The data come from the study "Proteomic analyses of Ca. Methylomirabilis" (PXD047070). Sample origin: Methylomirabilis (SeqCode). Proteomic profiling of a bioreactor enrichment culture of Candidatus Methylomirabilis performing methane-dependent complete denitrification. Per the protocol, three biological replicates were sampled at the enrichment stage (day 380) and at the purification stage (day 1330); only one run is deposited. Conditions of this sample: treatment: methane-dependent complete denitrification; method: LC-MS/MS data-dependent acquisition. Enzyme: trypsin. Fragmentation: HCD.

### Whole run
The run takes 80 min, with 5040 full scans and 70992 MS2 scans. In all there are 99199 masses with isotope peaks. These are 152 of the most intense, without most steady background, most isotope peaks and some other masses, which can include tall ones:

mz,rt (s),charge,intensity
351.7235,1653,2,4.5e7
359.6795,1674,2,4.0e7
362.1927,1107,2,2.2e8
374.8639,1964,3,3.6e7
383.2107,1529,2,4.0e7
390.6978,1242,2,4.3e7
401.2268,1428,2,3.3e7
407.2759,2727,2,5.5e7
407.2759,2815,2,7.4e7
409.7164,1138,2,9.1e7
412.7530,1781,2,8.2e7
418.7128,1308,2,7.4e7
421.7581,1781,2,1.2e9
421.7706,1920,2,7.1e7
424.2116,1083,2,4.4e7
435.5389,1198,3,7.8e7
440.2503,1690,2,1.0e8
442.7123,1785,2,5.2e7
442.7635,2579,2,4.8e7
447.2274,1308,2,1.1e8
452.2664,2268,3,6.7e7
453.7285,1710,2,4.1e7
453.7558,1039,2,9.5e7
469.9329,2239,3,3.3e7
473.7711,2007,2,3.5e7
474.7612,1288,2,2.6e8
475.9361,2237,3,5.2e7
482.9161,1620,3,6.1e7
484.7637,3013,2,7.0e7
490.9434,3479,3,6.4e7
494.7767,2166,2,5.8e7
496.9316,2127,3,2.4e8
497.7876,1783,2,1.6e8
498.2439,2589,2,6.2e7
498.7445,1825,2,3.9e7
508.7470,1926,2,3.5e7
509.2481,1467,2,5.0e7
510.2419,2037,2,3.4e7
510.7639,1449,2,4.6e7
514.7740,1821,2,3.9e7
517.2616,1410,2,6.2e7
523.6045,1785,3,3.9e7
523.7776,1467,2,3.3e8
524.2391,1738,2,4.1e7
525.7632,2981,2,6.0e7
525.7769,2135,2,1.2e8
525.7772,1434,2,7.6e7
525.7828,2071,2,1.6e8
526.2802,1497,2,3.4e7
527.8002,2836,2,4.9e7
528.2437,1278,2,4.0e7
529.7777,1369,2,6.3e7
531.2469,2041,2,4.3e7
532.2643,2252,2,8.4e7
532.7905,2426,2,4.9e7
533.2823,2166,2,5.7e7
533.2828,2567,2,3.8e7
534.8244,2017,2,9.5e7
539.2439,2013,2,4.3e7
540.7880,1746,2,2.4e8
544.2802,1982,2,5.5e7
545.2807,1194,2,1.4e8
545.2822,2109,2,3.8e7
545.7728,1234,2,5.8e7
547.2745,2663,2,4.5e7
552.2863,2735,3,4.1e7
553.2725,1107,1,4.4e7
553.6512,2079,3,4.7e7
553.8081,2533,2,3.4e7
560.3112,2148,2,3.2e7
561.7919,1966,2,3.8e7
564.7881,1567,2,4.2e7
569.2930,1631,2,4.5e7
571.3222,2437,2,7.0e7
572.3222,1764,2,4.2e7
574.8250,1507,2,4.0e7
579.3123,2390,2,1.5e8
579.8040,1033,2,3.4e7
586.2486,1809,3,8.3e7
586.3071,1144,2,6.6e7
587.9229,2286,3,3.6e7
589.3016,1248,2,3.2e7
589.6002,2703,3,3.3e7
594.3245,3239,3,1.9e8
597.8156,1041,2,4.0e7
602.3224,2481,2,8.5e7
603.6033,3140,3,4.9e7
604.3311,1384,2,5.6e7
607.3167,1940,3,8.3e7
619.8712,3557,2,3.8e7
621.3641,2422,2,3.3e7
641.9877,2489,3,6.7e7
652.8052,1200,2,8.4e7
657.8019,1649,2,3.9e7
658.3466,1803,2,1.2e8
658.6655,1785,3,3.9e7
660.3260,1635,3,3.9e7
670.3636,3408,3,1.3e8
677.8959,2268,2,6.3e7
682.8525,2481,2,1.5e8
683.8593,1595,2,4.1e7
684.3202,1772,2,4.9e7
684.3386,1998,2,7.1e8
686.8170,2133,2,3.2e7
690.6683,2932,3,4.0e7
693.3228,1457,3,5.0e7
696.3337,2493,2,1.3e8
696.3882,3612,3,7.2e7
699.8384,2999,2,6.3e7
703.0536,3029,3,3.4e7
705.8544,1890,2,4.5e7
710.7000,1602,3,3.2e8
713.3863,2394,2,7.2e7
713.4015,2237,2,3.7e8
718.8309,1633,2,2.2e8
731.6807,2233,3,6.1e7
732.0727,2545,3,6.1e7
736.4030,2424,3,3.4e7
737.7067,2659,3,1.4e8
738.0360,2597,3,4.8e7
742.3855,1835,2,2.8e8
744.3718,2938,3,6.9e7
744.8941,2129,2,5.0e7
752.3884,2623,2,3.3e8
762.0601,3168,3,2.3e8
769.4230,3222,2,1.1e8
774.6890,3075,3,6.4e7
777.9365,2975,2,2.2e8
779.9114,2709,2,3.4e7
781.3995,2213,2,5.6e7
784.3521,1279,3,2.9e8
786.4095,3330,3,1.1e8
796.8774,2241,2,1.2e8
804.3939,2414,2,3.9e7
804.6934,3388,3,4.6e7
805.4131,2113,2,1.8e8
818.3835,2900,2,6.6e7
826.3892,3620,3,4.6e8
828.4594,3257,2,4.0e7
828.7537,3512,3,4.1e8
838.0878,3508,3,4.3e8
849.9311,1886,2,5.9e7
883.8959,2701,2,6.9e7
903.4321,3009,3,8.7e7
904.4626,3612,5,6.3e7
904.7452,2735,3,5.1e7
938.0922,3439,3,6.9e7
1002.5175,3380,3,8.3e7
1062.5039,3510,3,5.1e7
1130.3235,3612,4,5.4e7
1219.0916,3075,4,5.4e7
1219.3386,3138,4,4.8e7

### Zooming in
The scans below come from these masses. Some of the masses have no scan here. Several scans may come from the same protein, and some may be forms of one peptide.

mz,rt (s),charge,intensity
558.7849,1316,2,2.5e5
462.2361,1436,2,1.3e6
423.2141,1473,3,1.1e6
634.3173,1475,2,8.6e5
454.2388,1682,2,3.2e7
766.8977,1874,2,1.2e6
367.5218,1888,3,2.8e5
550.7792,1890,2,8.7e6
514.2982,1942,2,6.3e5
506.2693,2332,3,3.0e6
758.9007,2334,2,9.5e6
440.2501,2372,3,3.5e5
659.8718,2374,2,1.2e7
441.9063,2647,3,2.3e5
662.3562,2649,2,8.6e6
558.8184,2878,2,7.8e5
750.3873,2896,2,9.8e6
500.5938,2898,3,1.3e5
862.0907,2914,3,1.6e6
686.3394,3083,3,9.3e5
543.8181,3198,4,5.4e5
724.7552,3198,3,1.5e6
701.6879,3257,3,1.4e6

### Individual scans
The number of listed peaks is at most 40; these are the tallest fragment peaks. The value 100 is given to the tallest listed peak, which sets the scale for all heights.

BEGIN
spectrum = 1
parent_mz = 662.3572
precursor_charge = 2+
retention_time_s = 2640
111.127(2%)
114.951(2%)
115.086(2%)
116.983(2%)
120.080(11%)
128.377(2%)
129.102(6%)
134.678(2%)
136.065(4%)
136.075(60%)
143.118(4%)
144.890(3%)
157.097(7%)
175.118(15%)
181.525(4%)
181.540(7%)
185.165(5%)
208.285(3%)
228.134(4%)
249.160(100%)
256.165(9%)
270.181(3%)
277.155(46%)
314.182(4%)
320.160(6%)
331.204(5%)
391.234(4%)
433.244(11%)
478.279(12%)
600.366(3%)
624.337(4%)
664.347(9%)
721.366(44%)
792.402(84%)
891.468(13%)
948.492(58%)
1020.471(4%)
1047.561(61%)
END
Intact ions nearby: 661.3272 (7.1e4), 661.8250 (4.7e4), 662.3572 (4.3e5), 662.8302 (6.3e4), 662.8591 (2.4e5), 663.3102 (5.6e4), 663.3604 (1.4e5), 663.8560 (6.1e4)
ID: YIVGVAGGEFGVR
ID confidence: very strong
Source protein: Methanol dehydrogenase (MELA_00916, A0A564ZHB1, Candidatus Methylomirabilis)
Interpreted peaks: 120.08 = imm F | 129.10 = internal VG-CO | 136.08 = imm Y | 157.10 = internal VG | 175.12 = y1 | 228.13 = internal GVA | 249.16 = a2 | 256.17 = internal VGV | 270.18 = internal IVG | 277.16 = b2 | 314.18 = y3-NH3 | 331.20 = y3 | 433.24 = b4 | 478.28 = y4 | 664.35 = y6 | 721.37 = y7 | 792.40 = y8 | 891.47 = y9 | 948.49 = y10 | 1047.56 = y11

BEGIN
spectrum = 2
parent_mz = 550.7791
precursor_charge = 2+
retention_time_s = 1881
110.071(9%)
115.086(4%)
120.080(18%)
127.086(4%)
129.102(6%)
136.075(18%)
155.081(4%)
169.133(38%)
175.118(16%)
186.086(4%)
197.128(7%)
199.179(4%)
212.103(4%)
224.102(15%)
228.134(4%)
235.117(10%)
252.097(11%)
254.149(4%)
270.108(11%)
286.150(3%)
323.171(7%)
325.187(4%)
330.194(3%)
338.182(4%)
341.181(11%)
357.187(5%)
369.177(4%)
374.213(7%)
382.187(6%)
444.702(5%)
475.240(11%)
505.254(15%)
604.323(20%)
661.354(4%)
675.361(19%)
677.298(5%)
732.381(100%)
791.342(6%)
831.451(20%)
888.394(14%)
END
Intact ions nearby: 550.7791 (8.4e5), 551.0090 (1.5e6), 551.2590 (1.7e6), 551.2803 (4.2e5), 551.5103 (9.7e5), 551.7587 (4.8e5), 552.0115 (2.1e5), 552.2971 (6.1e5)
ID: N[+0.9840]GPVGAVMAQR
ID confidence: very strong
Source protein: 5,6,7,8-tetrahydromethanopterin hydro-lyase (fae, D5MJU8, Methylomirabilis oxygeniifera)
Interpreted peaks: 127.09 = internal GP-CO | 155.08 = internal GP | 169.13 = internal PV-CO | 175.12 = y1 | 197.13 = internal PV | 228.13 = internal VGA | 252.10 = b3-H2O | 254.15 = internal GPV | 270.11 = b3 | 286.15 = y2-NH3 | 325.19 = internal PVGA | 338.18 = y6^2 | 341.18 = a4 | 357.19 = y3-NH3 | 369.18 = b4 | 374.21 = y3 | 505.25 = y4 | 604.32 = y5 | 675.36 = y6 | 732.38 = y7 | 831.45 = y8

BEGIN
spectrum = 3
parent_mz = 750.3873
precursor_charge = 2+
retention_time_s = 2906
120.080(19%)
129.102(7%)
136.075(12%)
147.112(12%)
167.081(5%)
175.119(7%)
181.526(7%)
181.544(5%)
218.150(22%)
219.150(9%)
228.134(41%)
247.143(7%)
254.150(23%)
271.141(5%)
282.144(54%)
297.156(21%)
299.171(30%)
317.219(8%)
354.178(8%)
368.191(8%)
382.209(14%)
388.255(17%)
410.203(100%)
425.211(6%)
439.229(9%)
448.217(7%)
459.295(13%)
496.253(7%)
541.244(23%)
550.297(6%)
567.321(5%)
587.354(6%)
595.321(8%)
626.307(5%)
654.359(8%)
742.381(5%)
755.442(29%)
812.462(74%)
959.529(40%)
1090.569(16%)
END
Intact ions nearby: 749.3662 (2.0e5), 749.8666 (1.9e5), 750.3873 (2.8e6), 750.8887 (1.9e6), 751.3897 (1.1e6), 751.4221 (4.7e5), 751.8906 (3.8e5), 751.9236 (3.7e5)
ID: [-17.0265]-QAVQMFGPAQAAVAK
ID confidence: very strong
Source protein: 5,6,7,8-tetrahydromethanopterin hydro-lyase (fae, D5MJU8, Methylomirabilis oxygeniifera)
Interpreted peaks: 120.08 = imm F | 129.10 = y1-H2O | 147.11 = y1 | 218.15 = y2 | 228.13 = internal VQ | 254.15 = a3 | 271.14 = internal AQA | 282.14 = b3 | 297.16 = internal PAQ | 299.17 = internal AVQ | 317.22 = y3 | 354.18 = internal GPAQ | 368.19 = internal PAQA | 382.21 = a4 | 388.26 = y4 | 410.20 = b4 | 439.23 = internal PAQAA | 459.30 = y5 | 541.24 = b5 | 587.35 = y6 | 755.44 = y8 | 812.46 = y9 | 959.53 = y10 | 1090.57 = y11

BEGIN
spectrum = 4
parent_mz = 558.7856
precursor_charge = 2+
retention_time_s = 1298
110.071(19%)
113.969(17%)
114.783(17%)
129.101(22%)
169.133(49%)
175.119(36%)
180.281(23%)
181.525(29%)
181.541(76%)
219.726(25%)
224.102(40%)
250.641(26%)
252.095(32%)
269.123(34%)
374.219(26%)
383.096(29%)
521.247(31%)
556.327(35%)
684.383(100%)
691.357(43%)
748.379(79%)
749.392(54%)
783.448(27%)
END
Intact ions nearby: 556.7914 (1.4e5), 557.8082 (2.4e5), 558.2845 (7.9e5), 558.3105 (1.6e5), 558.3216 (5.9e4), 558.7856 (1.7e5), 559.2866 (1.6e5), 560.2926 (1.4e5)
ID: NGPVGAVM[+15.9949]AQR at M+1
ID confidence: very strong
Source protein: 5,6,7,8-tetrahydromethanopterin hydro-lyase (fae, D5MJU8, Methylomirabilis oxygeniifera)
Interpreted peaks: 175.12 = y1 | 252.10 = b3-NH3 | 269.12 = b3 | 374.22 = y3 | 521.25 = y4 | 684.38 = y7-CH4SO | 691.36 = y6 | 748.38 = y7 | 749.39 = b9-CH4SO | 783.45 = y8-CH4SO

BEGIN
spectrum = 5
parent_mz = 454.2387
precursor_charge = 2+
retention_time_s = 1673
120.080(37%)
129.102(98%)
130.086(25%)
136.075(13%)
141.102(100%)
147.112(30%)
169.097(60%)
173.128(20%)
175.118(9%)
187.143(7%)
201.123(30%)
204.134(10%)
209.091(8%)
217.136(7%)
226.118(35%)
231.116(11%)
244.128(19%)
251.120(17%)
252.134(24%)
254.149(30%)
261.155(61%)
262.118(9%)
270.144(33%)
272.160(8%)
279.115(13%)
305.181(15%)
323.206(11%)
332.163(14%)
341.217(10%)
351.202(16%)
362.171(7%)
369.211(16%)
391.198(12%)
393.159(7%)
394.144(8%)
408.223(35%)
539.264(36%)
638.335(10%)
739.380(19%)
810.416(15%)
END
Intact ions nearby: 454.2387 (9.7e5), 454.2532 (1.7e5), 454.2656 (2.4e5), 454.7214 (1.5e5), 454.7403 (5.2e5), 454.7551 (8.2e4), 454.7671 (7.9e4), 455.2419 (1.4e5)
ID: PATVMFNK
ID confidence: very strong
Source protein: 5,6,7,8-tetrahydromethanopterin hydro-lyase (fae, D5MJU8, Methylomirabilis oxygeniifera)
Interpreted peaks: 120.08 = imm F | 129.10 = y1-H2O | 130.09 = y1-NH3 | 141.10 = a2 | 147.11 = y1 | 169.10 = b2 | 173.13 = internal TV-CO | 201.12 = internal TV | 231.12 = internal VM | 244.13 = y2-NH3 | 251.12 = internal MF-CO | 252.13 = b3-H2O | 254.15 = internal ATV-H2O | 261.16 = y2 | 262.12 = internal FN | 270.14 = b3 | 272.16 = internal ATV | 279.12 = internal MF | 332.16 = internal TVM | 341.22 = a4 | 351.20 = b4-H2O | 369.21 = b4 | 391.20 = y3-NH3 | 393.16 = internal MFN | 408.22 = y3 | 539.26 = y4 | 638.34 = y5 | 739.38 = y6 | 810.42 = y7

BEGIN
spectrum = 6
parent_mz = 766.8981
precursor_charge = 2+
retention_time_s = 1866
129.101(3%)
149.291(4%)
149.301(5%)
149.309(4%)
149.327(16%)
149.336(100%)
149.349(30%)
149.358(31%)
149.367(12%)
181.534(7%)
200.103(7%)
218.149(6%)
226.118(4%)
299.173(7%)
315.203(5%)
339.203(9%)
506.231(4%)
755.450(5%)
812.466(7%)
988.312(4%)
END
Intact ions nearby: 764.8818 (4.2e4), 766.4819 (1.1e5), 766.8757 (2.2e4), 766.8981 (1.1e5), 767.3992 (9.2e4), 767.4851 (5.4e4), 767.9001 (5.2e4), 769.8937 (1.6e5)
Compared with scan 3, the neutral mass is about 33.02 Da heavier. Shared peaks include scan 3's y2, y8 and y9.
ID: QAVQM[+15.9949]FGPAQAAVAK
ID confidence: strong
Source protein: 5,6,7,8-tetrahydromethanopterin hydro-lyase (fae, D5MJU8, Methylomirabilis oxygeniifera)
Interpreted peaks: 129.10 = y1-H2O | 200.10 = b2 | 218.15 = y2 | 299.17 = b3 | 755.45 = y8 | 812.47 = y9

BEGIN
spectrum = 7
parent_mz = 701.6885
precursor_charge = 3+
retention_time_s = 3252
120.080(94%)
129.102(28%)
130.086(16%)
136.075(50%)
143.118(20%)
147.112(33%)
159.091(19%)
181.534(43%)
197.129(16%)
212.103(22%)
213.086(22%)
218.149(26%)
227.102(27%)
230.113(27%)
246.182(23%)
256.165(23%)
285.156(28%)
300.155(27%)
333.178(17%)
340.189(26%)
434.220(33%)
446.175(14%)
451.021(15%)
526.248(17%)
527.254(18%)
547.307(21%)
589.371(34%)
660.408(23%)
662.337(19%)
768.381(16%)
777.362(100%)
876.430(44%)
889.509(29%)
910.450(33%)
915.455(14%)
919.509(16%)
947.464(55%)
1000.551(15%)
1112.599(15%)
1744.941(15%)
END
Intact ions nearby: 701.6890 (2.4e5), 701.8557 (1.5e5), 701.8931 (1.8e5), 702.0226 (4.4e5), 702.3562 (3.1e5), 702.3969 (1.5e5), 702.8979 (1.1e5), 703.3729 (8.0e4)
ID: AALADPELEFVAVN[+0.9840]DITDAK
ID confidence: very strong
Source protein: Glyceraldehyde-3-phosphate dehydrogenase (MELA_01327, A0A564ZJY9, Candidatus Methylomirabilis)
Interpreted peaks: 120.08 = imm F | 129.10 = y1-H2O | 130.09 = y1-NH3 | 147.11 = y1 | 213.09 = internal DP | 218.15 = y2 | 227.10 = internal PE | 256.17 = b3 | 300.16 = internal LAD | 333.18 = y3 | 434.22 = y4 | 547.31 = y5 | 662.34 = y6 | 777.36 = y7 | 876.43 = y8 | 910.45 = b9 | 947.46 = y9

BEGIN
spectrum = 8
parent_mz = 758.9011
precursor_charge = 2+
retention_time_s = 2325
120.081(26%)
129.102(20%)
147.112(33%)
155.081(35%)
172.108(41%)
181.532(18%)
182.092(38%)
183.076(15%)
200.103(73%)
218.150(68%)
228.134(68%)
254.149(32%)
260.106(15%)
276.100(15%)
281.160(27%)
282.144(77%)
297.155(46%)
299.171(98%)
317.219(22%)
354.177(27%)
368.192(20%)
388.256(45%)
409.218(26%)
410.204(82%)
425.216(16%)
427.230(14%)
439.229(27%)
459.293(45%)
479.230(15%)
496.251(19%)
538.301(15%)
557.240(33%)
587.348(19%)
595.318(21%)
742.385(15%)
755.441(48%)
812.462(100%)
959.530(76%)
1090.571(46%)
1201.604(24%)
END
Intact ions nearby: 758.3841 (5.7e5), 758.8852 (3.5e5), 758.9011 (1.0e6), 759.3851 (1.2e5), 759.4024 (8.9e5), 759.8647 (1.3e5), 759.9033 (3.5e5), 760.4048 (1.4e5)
Against scan 6, the neutral mass is about 15.99 Da lighter. Recurring here: that scan's b2, b3, y2, y8 and y9.
ID: QAVQMFGPAQAAVAK
ID confidence: very strong
Source protein: 5,6,7,8-tetrahydromethanopterin hydro-lyase (fae, D5MJU8, Methylomirabilis oxygeniifera)
Interpreted peaks: 120.08 = imm F | 129.10 = y1-H2O | 147.11 = y1 | 155.08 = internal GP | 172.11 = a2 | 182.09 = b2-H2O | 183.08 = b2-NH3 | 200.10 = b2 | 218.15 = y2 | 228.13 = internal VQ | 260.11 = internal QM | 281.16 = b3-H2O | 282.14 = b3-NH3 | 297.16 = internal PAQ | 299.17 = b3 | 317.22 = y3 | 354.18 = internal GPAQ | 368.19 = internal PAQA | 388.26 = y4 | 409.22 = b4-H2O | 410.20 = b4-NH3 | 427.23 = b4 | 439.23 = internal PAQAA | 459.29 = y5 | 538.30 = internal PAQAAV | 587.35 = y6 | 755.44 = y8 | 812.46 = y9 | 959.53 = y10 | 1090.57 = y11 | 1201.60 = y12-NH3

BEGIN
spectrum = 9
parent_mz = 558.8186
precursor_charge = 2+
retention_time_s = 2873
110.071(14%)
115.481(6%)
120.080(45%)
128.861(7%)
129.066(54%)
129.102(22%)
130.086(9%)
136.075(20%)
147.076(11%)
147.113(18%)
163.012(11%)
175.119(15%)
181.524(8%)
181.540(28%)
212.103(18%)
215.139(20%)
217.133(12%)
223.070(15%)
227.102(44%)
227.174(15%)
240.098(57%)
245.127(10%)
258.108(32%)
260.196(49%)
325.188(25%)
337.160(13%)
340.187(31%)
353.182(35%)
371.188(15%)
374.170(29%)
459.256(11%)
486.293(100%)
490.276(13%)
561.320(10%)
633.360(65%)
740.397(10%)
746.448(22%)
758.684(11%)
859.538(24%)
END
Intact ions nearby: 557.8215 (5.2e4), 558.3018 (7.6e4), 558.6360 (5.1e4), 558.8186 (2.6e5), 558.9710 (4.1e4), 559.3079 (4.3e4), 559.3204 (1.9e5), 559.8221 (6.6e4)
ID: EQLIFPEIK
ID confidence: very strong
Source protein: Large ribosomal subunit protein uL5 (rplE, D5MKI0, Methylomirabilis oxygeniifera)
Interpreted peaks: 120.08 = imm F | 129.10 = y1-H2O | 130.09 = y1-NH3 | 147.11 = y1 | 217.13 = internal FP-CO | 227.10 = internal PE | 227.17 = internal LI | 240.10 = b2-H2O | 245.13 = internal FP | 258.11 = b2 | 260.20 = y2 | 340.19 = internal PEI | 353.18 = b3-H2O | 371.19 = b3 | 374.17 = internal FPE | 486.29 = y4 | 633.36 = y5 | 746.45 = y6

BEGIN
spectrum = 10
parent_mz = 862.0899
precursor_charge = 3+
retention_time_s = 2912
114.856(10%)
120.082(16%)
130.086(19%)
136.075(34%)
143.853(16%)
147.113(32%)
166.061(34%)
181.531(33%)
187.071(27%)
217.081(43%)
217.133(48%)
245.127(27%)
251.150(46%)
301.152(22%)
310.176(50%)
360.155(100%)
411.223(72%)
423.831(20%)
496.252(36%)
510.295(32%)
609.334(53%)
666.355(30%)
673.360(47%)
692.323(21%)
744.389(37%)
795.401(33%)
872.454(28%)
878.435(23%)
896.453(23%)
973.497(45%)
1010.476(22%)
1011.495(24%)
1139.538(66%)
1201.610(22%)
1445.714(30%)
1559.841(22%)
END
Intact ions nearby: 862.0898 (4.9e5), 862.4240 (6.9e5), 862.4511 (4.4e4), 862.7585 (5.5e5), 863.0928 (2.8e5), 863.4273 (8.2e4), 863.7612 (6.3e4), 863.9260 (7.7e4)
ID: IHSTGLGETNQ[+0.9840]PFDLTQAYVTYK
ID confidence: weak
Not ruled out: IHSTGLGETN[+0.9840]QPFDLTQAYVTYK [very weak]
Source protein: Porin (DAMO_1696, D5MG73, Methylomirabilis oxygeniifera)
Interpreted peaks for the first candidate: 120.08 = imm F | 130.09 = y1-NH3 | 136.08 = imm Y | 147.11 = y1 | 187.07 = internal GE | 217.13 = internal PF-CO | 245.13 = internal PF | 251.15 = b2 | 301.15 = internal TQA | 310.18 = y2 | 360.16 = internal PFD | 411.22 = y3 | 496.25 = b5 | 510.30 = y4 | 609.33 = b6 | 666.36 = b7 | 673.36 = y5 | 692.32 = b13^2 | 744.39 = y6 | 795.40 = b8 | 872.45 = y7 | 878.44 = b9-H2O | 896.45 = b9 | 973.50 = y8 | 1010.48 = b10 | 1139.54 = b11 | 1201.61 = y10 | 1445.71 = y12

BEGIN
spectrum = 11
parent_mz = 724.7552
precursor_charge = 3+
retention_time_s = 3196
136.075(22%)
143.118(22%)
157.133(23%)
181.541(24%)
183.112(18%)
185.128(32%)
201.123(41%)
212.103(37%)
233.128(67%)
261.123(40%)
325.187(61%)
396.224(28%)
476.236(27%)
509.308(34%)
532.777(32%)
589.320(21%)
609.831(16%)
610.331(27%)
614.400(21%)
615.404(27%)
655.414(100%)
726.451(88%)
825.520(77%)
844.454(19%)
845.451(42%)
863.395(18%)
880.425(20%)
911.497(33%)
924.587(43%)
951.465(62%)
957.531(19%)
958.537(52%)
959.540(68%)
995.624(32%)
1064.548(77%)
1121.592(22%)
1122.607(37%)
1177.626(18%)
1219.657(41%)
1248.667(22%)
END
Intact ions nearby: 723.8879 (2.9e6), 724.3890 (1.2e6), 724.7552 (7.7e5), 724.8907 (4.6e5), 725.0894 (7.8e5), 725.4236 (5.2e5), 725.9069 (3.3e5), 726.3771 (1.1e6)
ID: LAQQSAGHSALLAVVAPNLLAK
ID confidence: strong
Source protein: 5,6,7,8-tetrahydromethanopterin hydro-lyase (fae, D5MJU8, Methylomirabilis oxygeniifera)
Interpreted peaks: 157.13 = a2 | 185.13 = b2 | 201.12 = y2-NH3 | 212.10 = internal PN | 325.19 = internal PNL | 396.22 = internal APNL | 476.24 = b10^2 | 509.31 = internal PNLLA | 532.78 = b11^2 | 589.32 = b12^2 | 655.41 = y6 | 726.45 = y7 | 825.52 = y8 | 863.40 = b9-NH3 | 880.43 = b9 | 924.59 = y9 | 951.47 = b10 | 995.62 = y10 | 1064.55 = b11 | 1177.63 = b12 | 1248.67 = b13

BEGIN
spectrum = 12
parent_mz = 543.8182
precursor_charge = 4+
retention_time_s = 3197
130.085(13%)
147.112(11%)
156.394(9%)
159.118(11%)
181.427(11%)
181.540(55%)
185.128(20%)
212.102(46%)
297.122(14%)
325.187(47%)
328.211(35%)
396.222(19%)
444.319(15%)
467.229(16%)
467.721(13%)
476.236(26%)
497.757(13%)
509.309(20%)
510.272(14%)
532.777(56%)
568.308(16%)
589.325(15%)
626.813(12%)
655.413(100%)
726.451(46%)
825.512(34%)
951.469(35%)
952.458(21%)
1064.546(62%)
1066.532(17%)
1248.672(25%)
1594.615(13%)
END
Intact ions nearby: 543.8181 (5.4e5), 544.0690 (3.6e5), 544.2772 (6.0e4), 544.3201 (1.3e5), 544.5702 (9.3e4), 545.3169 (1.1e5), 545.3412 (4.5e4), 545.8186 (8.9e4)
The same neutral mass as scan 11, in a different charge state and at about the same time. The peaks in common include that scan's b10^2, b11, b11^2, b12^2, b13, y6, y7 and y8.
ID: LAQQSAGHSALLAVVAPNLLAK
ID confidence: strong
Source protein: 5,6,7,8-tetrahydromethanopterin hydro-lyase (fae, D5MJU8, Methylomirabilis oxygeniifera)
Interpreted peaks: 130.09 = y1-NH3 | 147.11 = y1 | 185.13 = b2 | 212.10 = internal PN | 325.19 = internal PNL | 328.21 = y6^2 | 396.22 = internal APNL | 444.32 = y4 | 467.23 = b10-H2O^2 | 467.72 = b10-NH3^2 | 476.24 = b10^2 | 509.31 = internal PNLLA | 510.27 = b5-H2O | 532.78 = b11^2 | 589.33 = b12^2 | 655.41 = y6 | 726.45 = y7 | 825.51 = y8 | 951.47 = b10 | 1064.55 = b11 | 1248.67 = b13

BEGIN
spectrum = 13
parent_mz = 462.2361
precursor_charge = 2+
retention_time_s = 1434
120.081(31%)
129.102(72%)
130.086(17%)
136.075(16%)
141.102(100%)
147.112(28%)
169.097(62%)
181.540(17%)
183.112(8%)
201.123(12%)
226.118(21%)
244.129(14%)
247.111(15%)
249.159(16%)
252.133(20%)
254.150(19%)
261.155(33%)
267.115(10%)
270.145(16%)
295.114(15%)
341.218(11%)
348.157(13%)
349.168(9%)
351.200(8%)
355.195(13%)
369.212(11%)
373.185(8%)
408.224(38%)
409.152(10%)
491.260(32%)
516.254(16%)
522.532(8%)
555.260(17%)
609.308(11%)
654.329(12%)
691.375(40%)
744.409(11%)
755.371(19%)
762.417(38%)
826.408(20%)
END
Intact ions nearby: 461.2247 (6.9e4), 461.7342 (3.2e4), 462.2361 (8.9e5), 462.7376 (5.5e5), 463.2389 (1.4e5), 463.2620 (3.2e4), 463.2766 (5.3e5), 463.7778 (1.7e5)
Against scan 5, the neutral mass is about 15.99 Da heavier. The peaks in common include scan 5's b2, b3, b4, y1, y2 and y3. Shifted by that mass: that scan's y4 to 555.26, y5 to 654.33, y6 to 755.37, y7 to 826.41.
ID: PATVM[+15.9949]FNK
ID confidence: very strong
Source protein: 5,6,7,8-tetrahydromethanopterin hydro-lyase (fae, D5MJU8, Methylomirabilis oxygeniifera)
Interpreted peaks: 120.08 = imm F | 129.10 = y1-H2O | 130.09 = y1-NH3 | 141.10 = a2 | 147.11 = y1 | 169.10 = b2 | 183.11 = internal TV-H2O | 201.12 = internal TV | 244.13 = y2-NH3 | 247.11 = internal VM[+15.9949] | 252.13 = b3-H2O | 261.16 = y2 | 270.15 = b3 | 341.22 = a4 | 348.16 = internal TVM[+15.9949] | 351.20 = b4-H2O | 369.21 = b4 | 408.22 = y3 | 409.15 = internal M[+15.9949]FN | 491.26 = y4-CH4SO | 516.25 = b5 | 555.26 = y4 | 654.33 = y5 | 691.38 = y6-CH4SO | 755.37 = y6 | 762.42 = y7-CH4SO | 826.41 = y7

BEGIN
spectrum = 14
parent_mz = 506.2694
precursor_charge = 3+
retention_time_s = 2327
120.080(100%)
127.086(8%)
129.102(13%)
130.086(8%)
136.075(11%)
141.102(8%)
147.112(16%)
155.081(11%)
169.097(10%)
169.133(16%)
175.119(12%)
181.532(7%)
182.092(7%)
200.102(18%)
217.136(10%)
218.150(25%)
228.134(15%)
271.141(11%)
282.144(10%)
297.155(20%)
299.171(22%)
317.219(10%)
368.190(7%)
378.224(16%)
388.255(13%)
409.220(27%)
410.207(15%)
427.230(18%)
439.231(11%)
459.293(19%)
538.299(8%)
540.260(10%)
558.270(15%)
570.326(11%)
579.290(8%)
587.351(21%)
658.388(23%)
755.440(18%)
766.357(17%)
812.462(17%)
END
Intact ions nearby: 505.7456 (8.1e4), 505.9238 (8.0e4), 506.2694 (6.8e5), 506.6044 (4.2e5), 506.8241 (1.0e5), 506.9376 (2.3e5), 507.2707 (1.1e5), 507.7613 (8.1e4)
The same neutral mass as scan 8, in a different charge state and at about the same time. Shared peaks include that scan's y1, y2, y3, y4, y5, y6, y8 and y9.
ID: QAVQMFGPAQAAVAK
ID confidence: very strong
Source protein: 5,6,7,8-tetrahydromethanopterin hydro-lyase (fae, D5MJU8, Methylomirabilis oxygeniifera)
Interpreted peaks: 120.08 = imm F | 127.09 = internal GP-CO | 129.10 = y1-H2O | 130.09 = y1-NH3 | 141.10 = internal PA-CO | 147.11 = y1 | 155.08 = internal GP | 169.10 = internal PA | 182.09 = b2-H2O | 200.10 = b2 | 218.15 = y2 | 228.13 = internal VQ | 271.14 = internal AQA | 282.14 = b3-NH3 | 297.16 = internal PAQ | 299.17 = b3 | 317.22 = y3 | 368.19 = internal PAQA | 378.22 = y8^2 | 388.26 = y4 | 409.22 = b4-H2O | 410.21 = b4-NH3 | 427.23 = b4 | 439.23 = internal PAQAA | 459.29 = y5 | 538.30 = internal PAQAAV | 540.26 = b5-H2O | 558.27 = b5 | 570.33 = y6-NH3 | 587.35 = y6 | 658.39 = y7 | 755.44 = y8 | 812.46 = y9

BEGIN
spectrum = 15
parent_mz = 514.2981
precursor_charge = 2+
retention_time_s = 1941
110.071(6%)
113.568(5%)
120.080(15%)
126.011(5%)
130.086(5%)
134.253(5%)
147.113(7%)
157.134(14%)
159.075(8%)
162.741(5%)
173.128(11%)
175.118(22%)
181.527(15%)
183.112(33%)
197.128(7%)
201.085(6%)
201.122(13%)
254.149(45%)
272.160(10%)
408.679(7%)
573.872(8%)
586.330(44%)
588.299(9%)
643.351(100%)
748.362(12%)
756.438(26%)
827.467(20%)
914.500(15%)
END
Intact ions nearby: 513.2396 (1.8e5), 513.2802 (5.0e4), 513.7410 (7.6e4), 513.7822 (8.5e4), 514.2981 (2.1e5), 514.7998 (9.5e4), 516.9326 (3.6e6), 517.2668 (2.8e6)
ID: LSALGPGGLSR
ID confidence: very strong
Source protein: DNA-directed RNA polymerase subunit beta (rpoB, A0A564ZMJ9, Candidatus Methylomirabilis)
Interpreted peaks: 159.08 = internal SA | 173.13 = a2 | 175.12 = y1 | 183.11 = b2-H2O | 201.12 = b2 | 254.15 = b3-H2O | 272.16 = b3 | 586.33 = y6 | 643.35 = y7 | 756.44 = y8 | 827.47 = y9 | 914.50 = y10

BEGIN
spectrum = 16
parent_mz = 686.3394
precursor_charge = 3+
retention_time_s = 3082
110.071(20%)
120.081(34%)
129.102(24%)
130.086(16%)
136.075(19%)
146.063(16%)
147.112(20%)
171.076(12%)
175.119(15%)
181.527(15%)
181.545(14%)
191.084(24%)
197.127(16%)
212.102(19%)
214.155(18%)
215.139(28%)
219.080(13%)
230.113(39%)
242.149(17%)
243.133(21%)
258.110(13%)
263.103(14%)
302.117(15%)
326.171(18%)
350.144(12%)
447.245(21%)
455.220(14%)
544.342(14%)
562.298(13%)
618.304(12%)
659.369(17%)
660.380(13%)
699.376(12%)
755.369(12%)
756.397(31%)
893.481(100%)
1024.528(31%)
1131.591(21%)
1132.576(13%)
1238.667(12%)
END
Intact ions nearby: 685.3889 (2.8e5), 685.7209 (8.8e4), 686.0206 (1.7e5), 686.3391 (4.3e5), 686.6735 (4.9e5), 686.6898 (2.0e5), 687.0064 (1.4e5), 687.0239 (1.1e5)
ID: MSTQELETLMPHDLVNAK
ID confidence: strong
Source protein: DNA-directed RNA polymerase subunit beta (rpoB, A0A564ZMJ9, Candidatus Methylomirabilis)
Interpreted peaks: 110.07 = imm H | 129.10 = y1-H2O | 130.09 = y1-NH3 | 147.11 = y1 | 191.08 = a2 | 219.08 = b2 | 302.12 = b3-H2O | 350.14 = internal PHD | 447.25 = y8^2 | 544.34 = y5 | 562.30 = internal PHDLV | 659.37 = y6 | 893.48 = y8 | 1024.53 = y9 | 1238.67 = y11

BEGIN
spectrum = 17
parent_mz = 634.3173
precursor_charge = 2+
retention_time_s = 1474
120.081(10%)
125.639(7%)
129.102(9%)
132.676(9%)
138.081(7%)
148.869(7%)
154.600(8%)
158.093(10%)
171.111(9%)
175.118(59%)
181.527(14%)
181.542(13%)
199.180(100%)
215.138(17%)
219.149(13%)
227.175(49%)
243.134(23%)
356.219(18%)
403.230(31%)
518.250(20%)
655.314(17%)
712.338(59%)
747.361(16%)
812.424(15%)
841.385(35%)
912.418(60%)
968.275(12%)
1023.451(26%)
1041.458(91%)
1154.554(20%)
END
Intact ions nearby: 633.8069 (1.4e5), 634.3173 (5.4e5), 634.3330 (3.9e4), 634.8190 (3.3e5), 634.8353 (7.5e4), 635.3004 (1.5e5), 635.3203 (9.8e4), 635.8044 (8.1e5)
ID: ILEAEGHDLDR
ID confidence: very strong
Source protein: Fructose-1,6-bisphosphatase (MELA_00428, A0A564ZFL1, Candidatus Methylomirabilis)
Interpreted peaks: 158.09 = y1-NH3 | 175.12 = y1 | 199.18 = a2 | 215.14 = internal LE-CO | 227.18 = b2 | 243.13 = internal LE | 356.22 = b3 | 403.23 = y3 | 518.25 = y4 | 655.31 = y5 | 712.34 = y6 | 841.39 = y7 | 912.42 = y8 | 1023.45 = y9-H2O | 1041.46 = y9 | 1154.55 = y10

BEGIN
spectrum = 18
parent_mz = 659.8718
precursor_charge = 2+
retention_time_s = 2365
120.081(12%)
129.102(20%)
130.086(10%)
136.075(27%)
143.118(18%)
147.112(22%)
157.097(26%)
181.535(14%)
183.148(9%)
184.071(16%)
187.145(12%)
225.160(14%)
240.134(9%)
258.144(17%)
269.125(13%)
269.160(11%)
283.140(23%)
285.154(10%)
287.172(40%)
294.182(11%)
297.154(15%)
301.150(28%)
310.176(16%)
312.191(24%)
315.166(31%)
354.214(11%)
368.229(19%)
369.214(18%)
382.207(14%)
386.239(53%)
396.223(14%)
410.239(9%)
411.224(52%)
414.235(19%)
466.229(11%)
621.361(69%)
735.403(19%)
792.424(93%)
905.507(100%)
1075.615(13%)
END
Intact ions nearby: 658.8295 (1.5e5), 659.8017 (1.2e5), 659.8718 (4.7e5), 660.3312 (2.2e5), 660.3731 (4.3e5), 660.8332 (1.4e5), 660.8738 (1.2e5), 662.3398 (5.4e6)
ID: VGSGIIGNPITYK
ID confidence: very strong
Source protein: Methanol dehydrogenase (MELA_00916, A0A564ZHB1, Candidatus Methylomirabilis)
Interpreted peaks: 129.10 = a2 | 130.09 = y1-NH3 | 136.08 = imm Y | 147.11 = y1 | 157.10 = b2 | 240.13 = internal SGI-H2O | 258.14 = internal SGI | 269.13 = internal GNP | 283.14 = b4-H2O | 285.15 = internal IGN | 294.18 = internal PIT-H2O | 301.15 = b4 | 310.18 = y2 | 312.19 = internal PIT | 315.17 = internal GSGI | 382.21 = internal IGNP | 386.24 = a5 | 396.22 = b5-H2O | 411.22 = y3 | 414.24 = b5 | 621.36 = y5 | 735.40 = y6 | 792.42 = y7 | 905.51 = y8 | 1075.62 = y10

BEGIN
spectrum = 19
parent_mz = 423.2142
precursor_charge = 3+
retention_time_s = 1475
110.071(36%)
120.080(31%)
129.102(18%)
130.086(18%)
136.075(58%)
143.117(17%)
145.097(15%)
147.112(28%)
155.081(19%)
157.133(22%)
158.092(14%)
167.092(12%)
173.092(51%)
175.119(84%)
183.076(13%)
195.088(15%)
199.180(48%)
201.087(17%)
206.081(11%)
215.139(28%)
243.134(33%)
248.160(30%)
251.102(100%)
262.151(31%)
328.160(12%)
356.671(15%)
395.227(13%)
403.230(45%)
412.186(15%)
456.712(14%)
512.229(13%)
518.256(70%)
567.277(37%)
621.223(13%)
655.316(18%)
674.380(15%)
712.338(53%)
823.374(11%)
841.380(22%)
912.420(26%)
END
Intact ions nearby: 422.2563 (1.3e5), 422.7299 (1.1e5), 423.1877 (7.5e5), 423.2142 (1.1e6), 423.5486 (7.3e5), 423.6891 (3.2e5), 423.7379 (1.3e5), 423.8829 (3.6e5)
The same neutral mass as scan 17, in a different charge state and at about the same time. The peaks in common include that scan's y1, y3, y4, y5, y6, y7 and y8.
ID: ILEAEGHDLDR
ID confidence: very strong
Source protein: Fructose-1,6-bisphosphatase (MELA_00428, A0A564ZFL1, Candidatus Methylomirabilis)
Interpreted peaks: 110.07 = imm H | 158.09 = y1-NH3 | 167.09 = internal GH-CO | 173.09 = internal EA-CO | 175.12 = y1 | 183.08 = internal EA-H2O | 195.09 = internal GH | 199.18 = a2 | 201.09 = internal EA | 215.14 = internal LE-CO | 243.13 = internal LE | 328.16 = y5^2 | 356.67 = y6^2 | 403.23 = y3 | 412.19 = y7-H2O^2 | 456.71 = y8^2 | 512.23 = y9-H2O^2 | 518.26 = y4 | 655.32 = y5 | 712.34 = y6 | 823.37 = y7-H2O | 841.38 = y7 | 912.42 = y8

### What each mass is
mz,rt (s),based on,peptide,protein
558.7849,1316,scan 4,NGPVGAVM[+15.9949]AQR at M+1,fae
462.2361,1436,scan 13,PATVM[+15.9949]FNK,fae
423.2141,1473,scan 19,ILEAEGHDLDR,"Fructose-1,6-bisphosphatase (A0A564ZFL1)"
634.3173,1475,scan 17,ILEAEGHDLDR,"Fructose-1,6-bisphosphatase (A0A564ZFL1)"
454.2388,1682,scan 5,PATVMFNK,fae
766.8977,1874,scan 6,QAVQM[+15.9949]FGPAQAAVAK,fae
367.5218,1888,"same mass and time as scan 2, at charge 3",N[+0.9840]GPVGAVMAQR,fae
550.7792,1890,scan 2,N[+0.9840]GPVGAVMAQR,fae
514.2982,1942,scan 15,LSALGPGGLSR,rpoB
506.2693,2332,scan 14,QAVQMFGPAQAAVAK,fae
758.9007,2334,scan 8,QAVQMFGPAQAAVAK,fae
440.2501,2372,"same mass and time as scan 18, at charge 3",VGSGIIGNPITYK,Methanol dehydrogenase (A0A564ZHB1)
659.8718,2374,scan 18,VGSGIIGNPITYK,Methanol dehydrogenase (A0A564ZHB1)
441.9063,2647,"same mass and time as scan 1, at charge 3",YIVGVAGGEFGVR,Methanol dehydrogenase (A0A564ZHB1)
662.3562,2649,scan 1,YIVGVAGGEFGVR,Methanol dehydrogenase (A0A564ZHB1)
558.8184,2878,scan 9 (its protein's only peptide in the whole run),EQLIFPEIK,rplE (rests on one peptide)
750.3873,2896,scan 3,[-17.0265]-QAVQMFGPAQAAVAK,fae
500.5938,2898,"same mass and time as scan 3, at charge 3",[-17.0265]-QAVQMFGPAQAAVAK,fae
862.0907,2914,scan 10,IHSTGLGETNQ[+0.9840]PFDLTQAYVTYK (uncertain),Porin (D5MG73)
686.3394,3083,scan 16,MSTQELETLMPHDLVNAK,rpoB
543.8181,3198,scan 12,LAQQSAGHSALLAVVAPNLLAK,fae
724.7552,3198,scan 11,LAQQSAGHSALLAVVAPNLLAK,fae
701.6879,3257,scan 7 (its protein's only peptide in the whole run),AALADPELEFVAVN[+0.9840]DITDAK,Glyceraldehyde-3-phosphate dehydrogenase (A0A564ZJY9) (rests on one peptide)

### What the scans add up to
- Scans 1 and 18: 2 peptides of Methanol dehydrogenase (MELA_00916, A0A564ZHB1, Candidatus Methylomirabilis). These scans cover residues 197-209 and 536-548 of its 609 residues.
- Scans 2, 3, 4, 5, 6, 8, 11, 12, 13 and 14: 4 peptides of 5,6,7,8-tetrahydromethanopterin hydro-lyase (fae, D5MJU8, Methylomirabilis oxygeniifera). These scans cover residues 30-70 and 78-92 of its 166 residues.
- Scans 15 and 16: 2 peptides of DNA-directed RNA polymerase subunit beta (rpoB, A0A564ZMJ9, Candidatus Methylomirabilis). These scans cover residues 506-523 and 557-567 of its 1338 residues.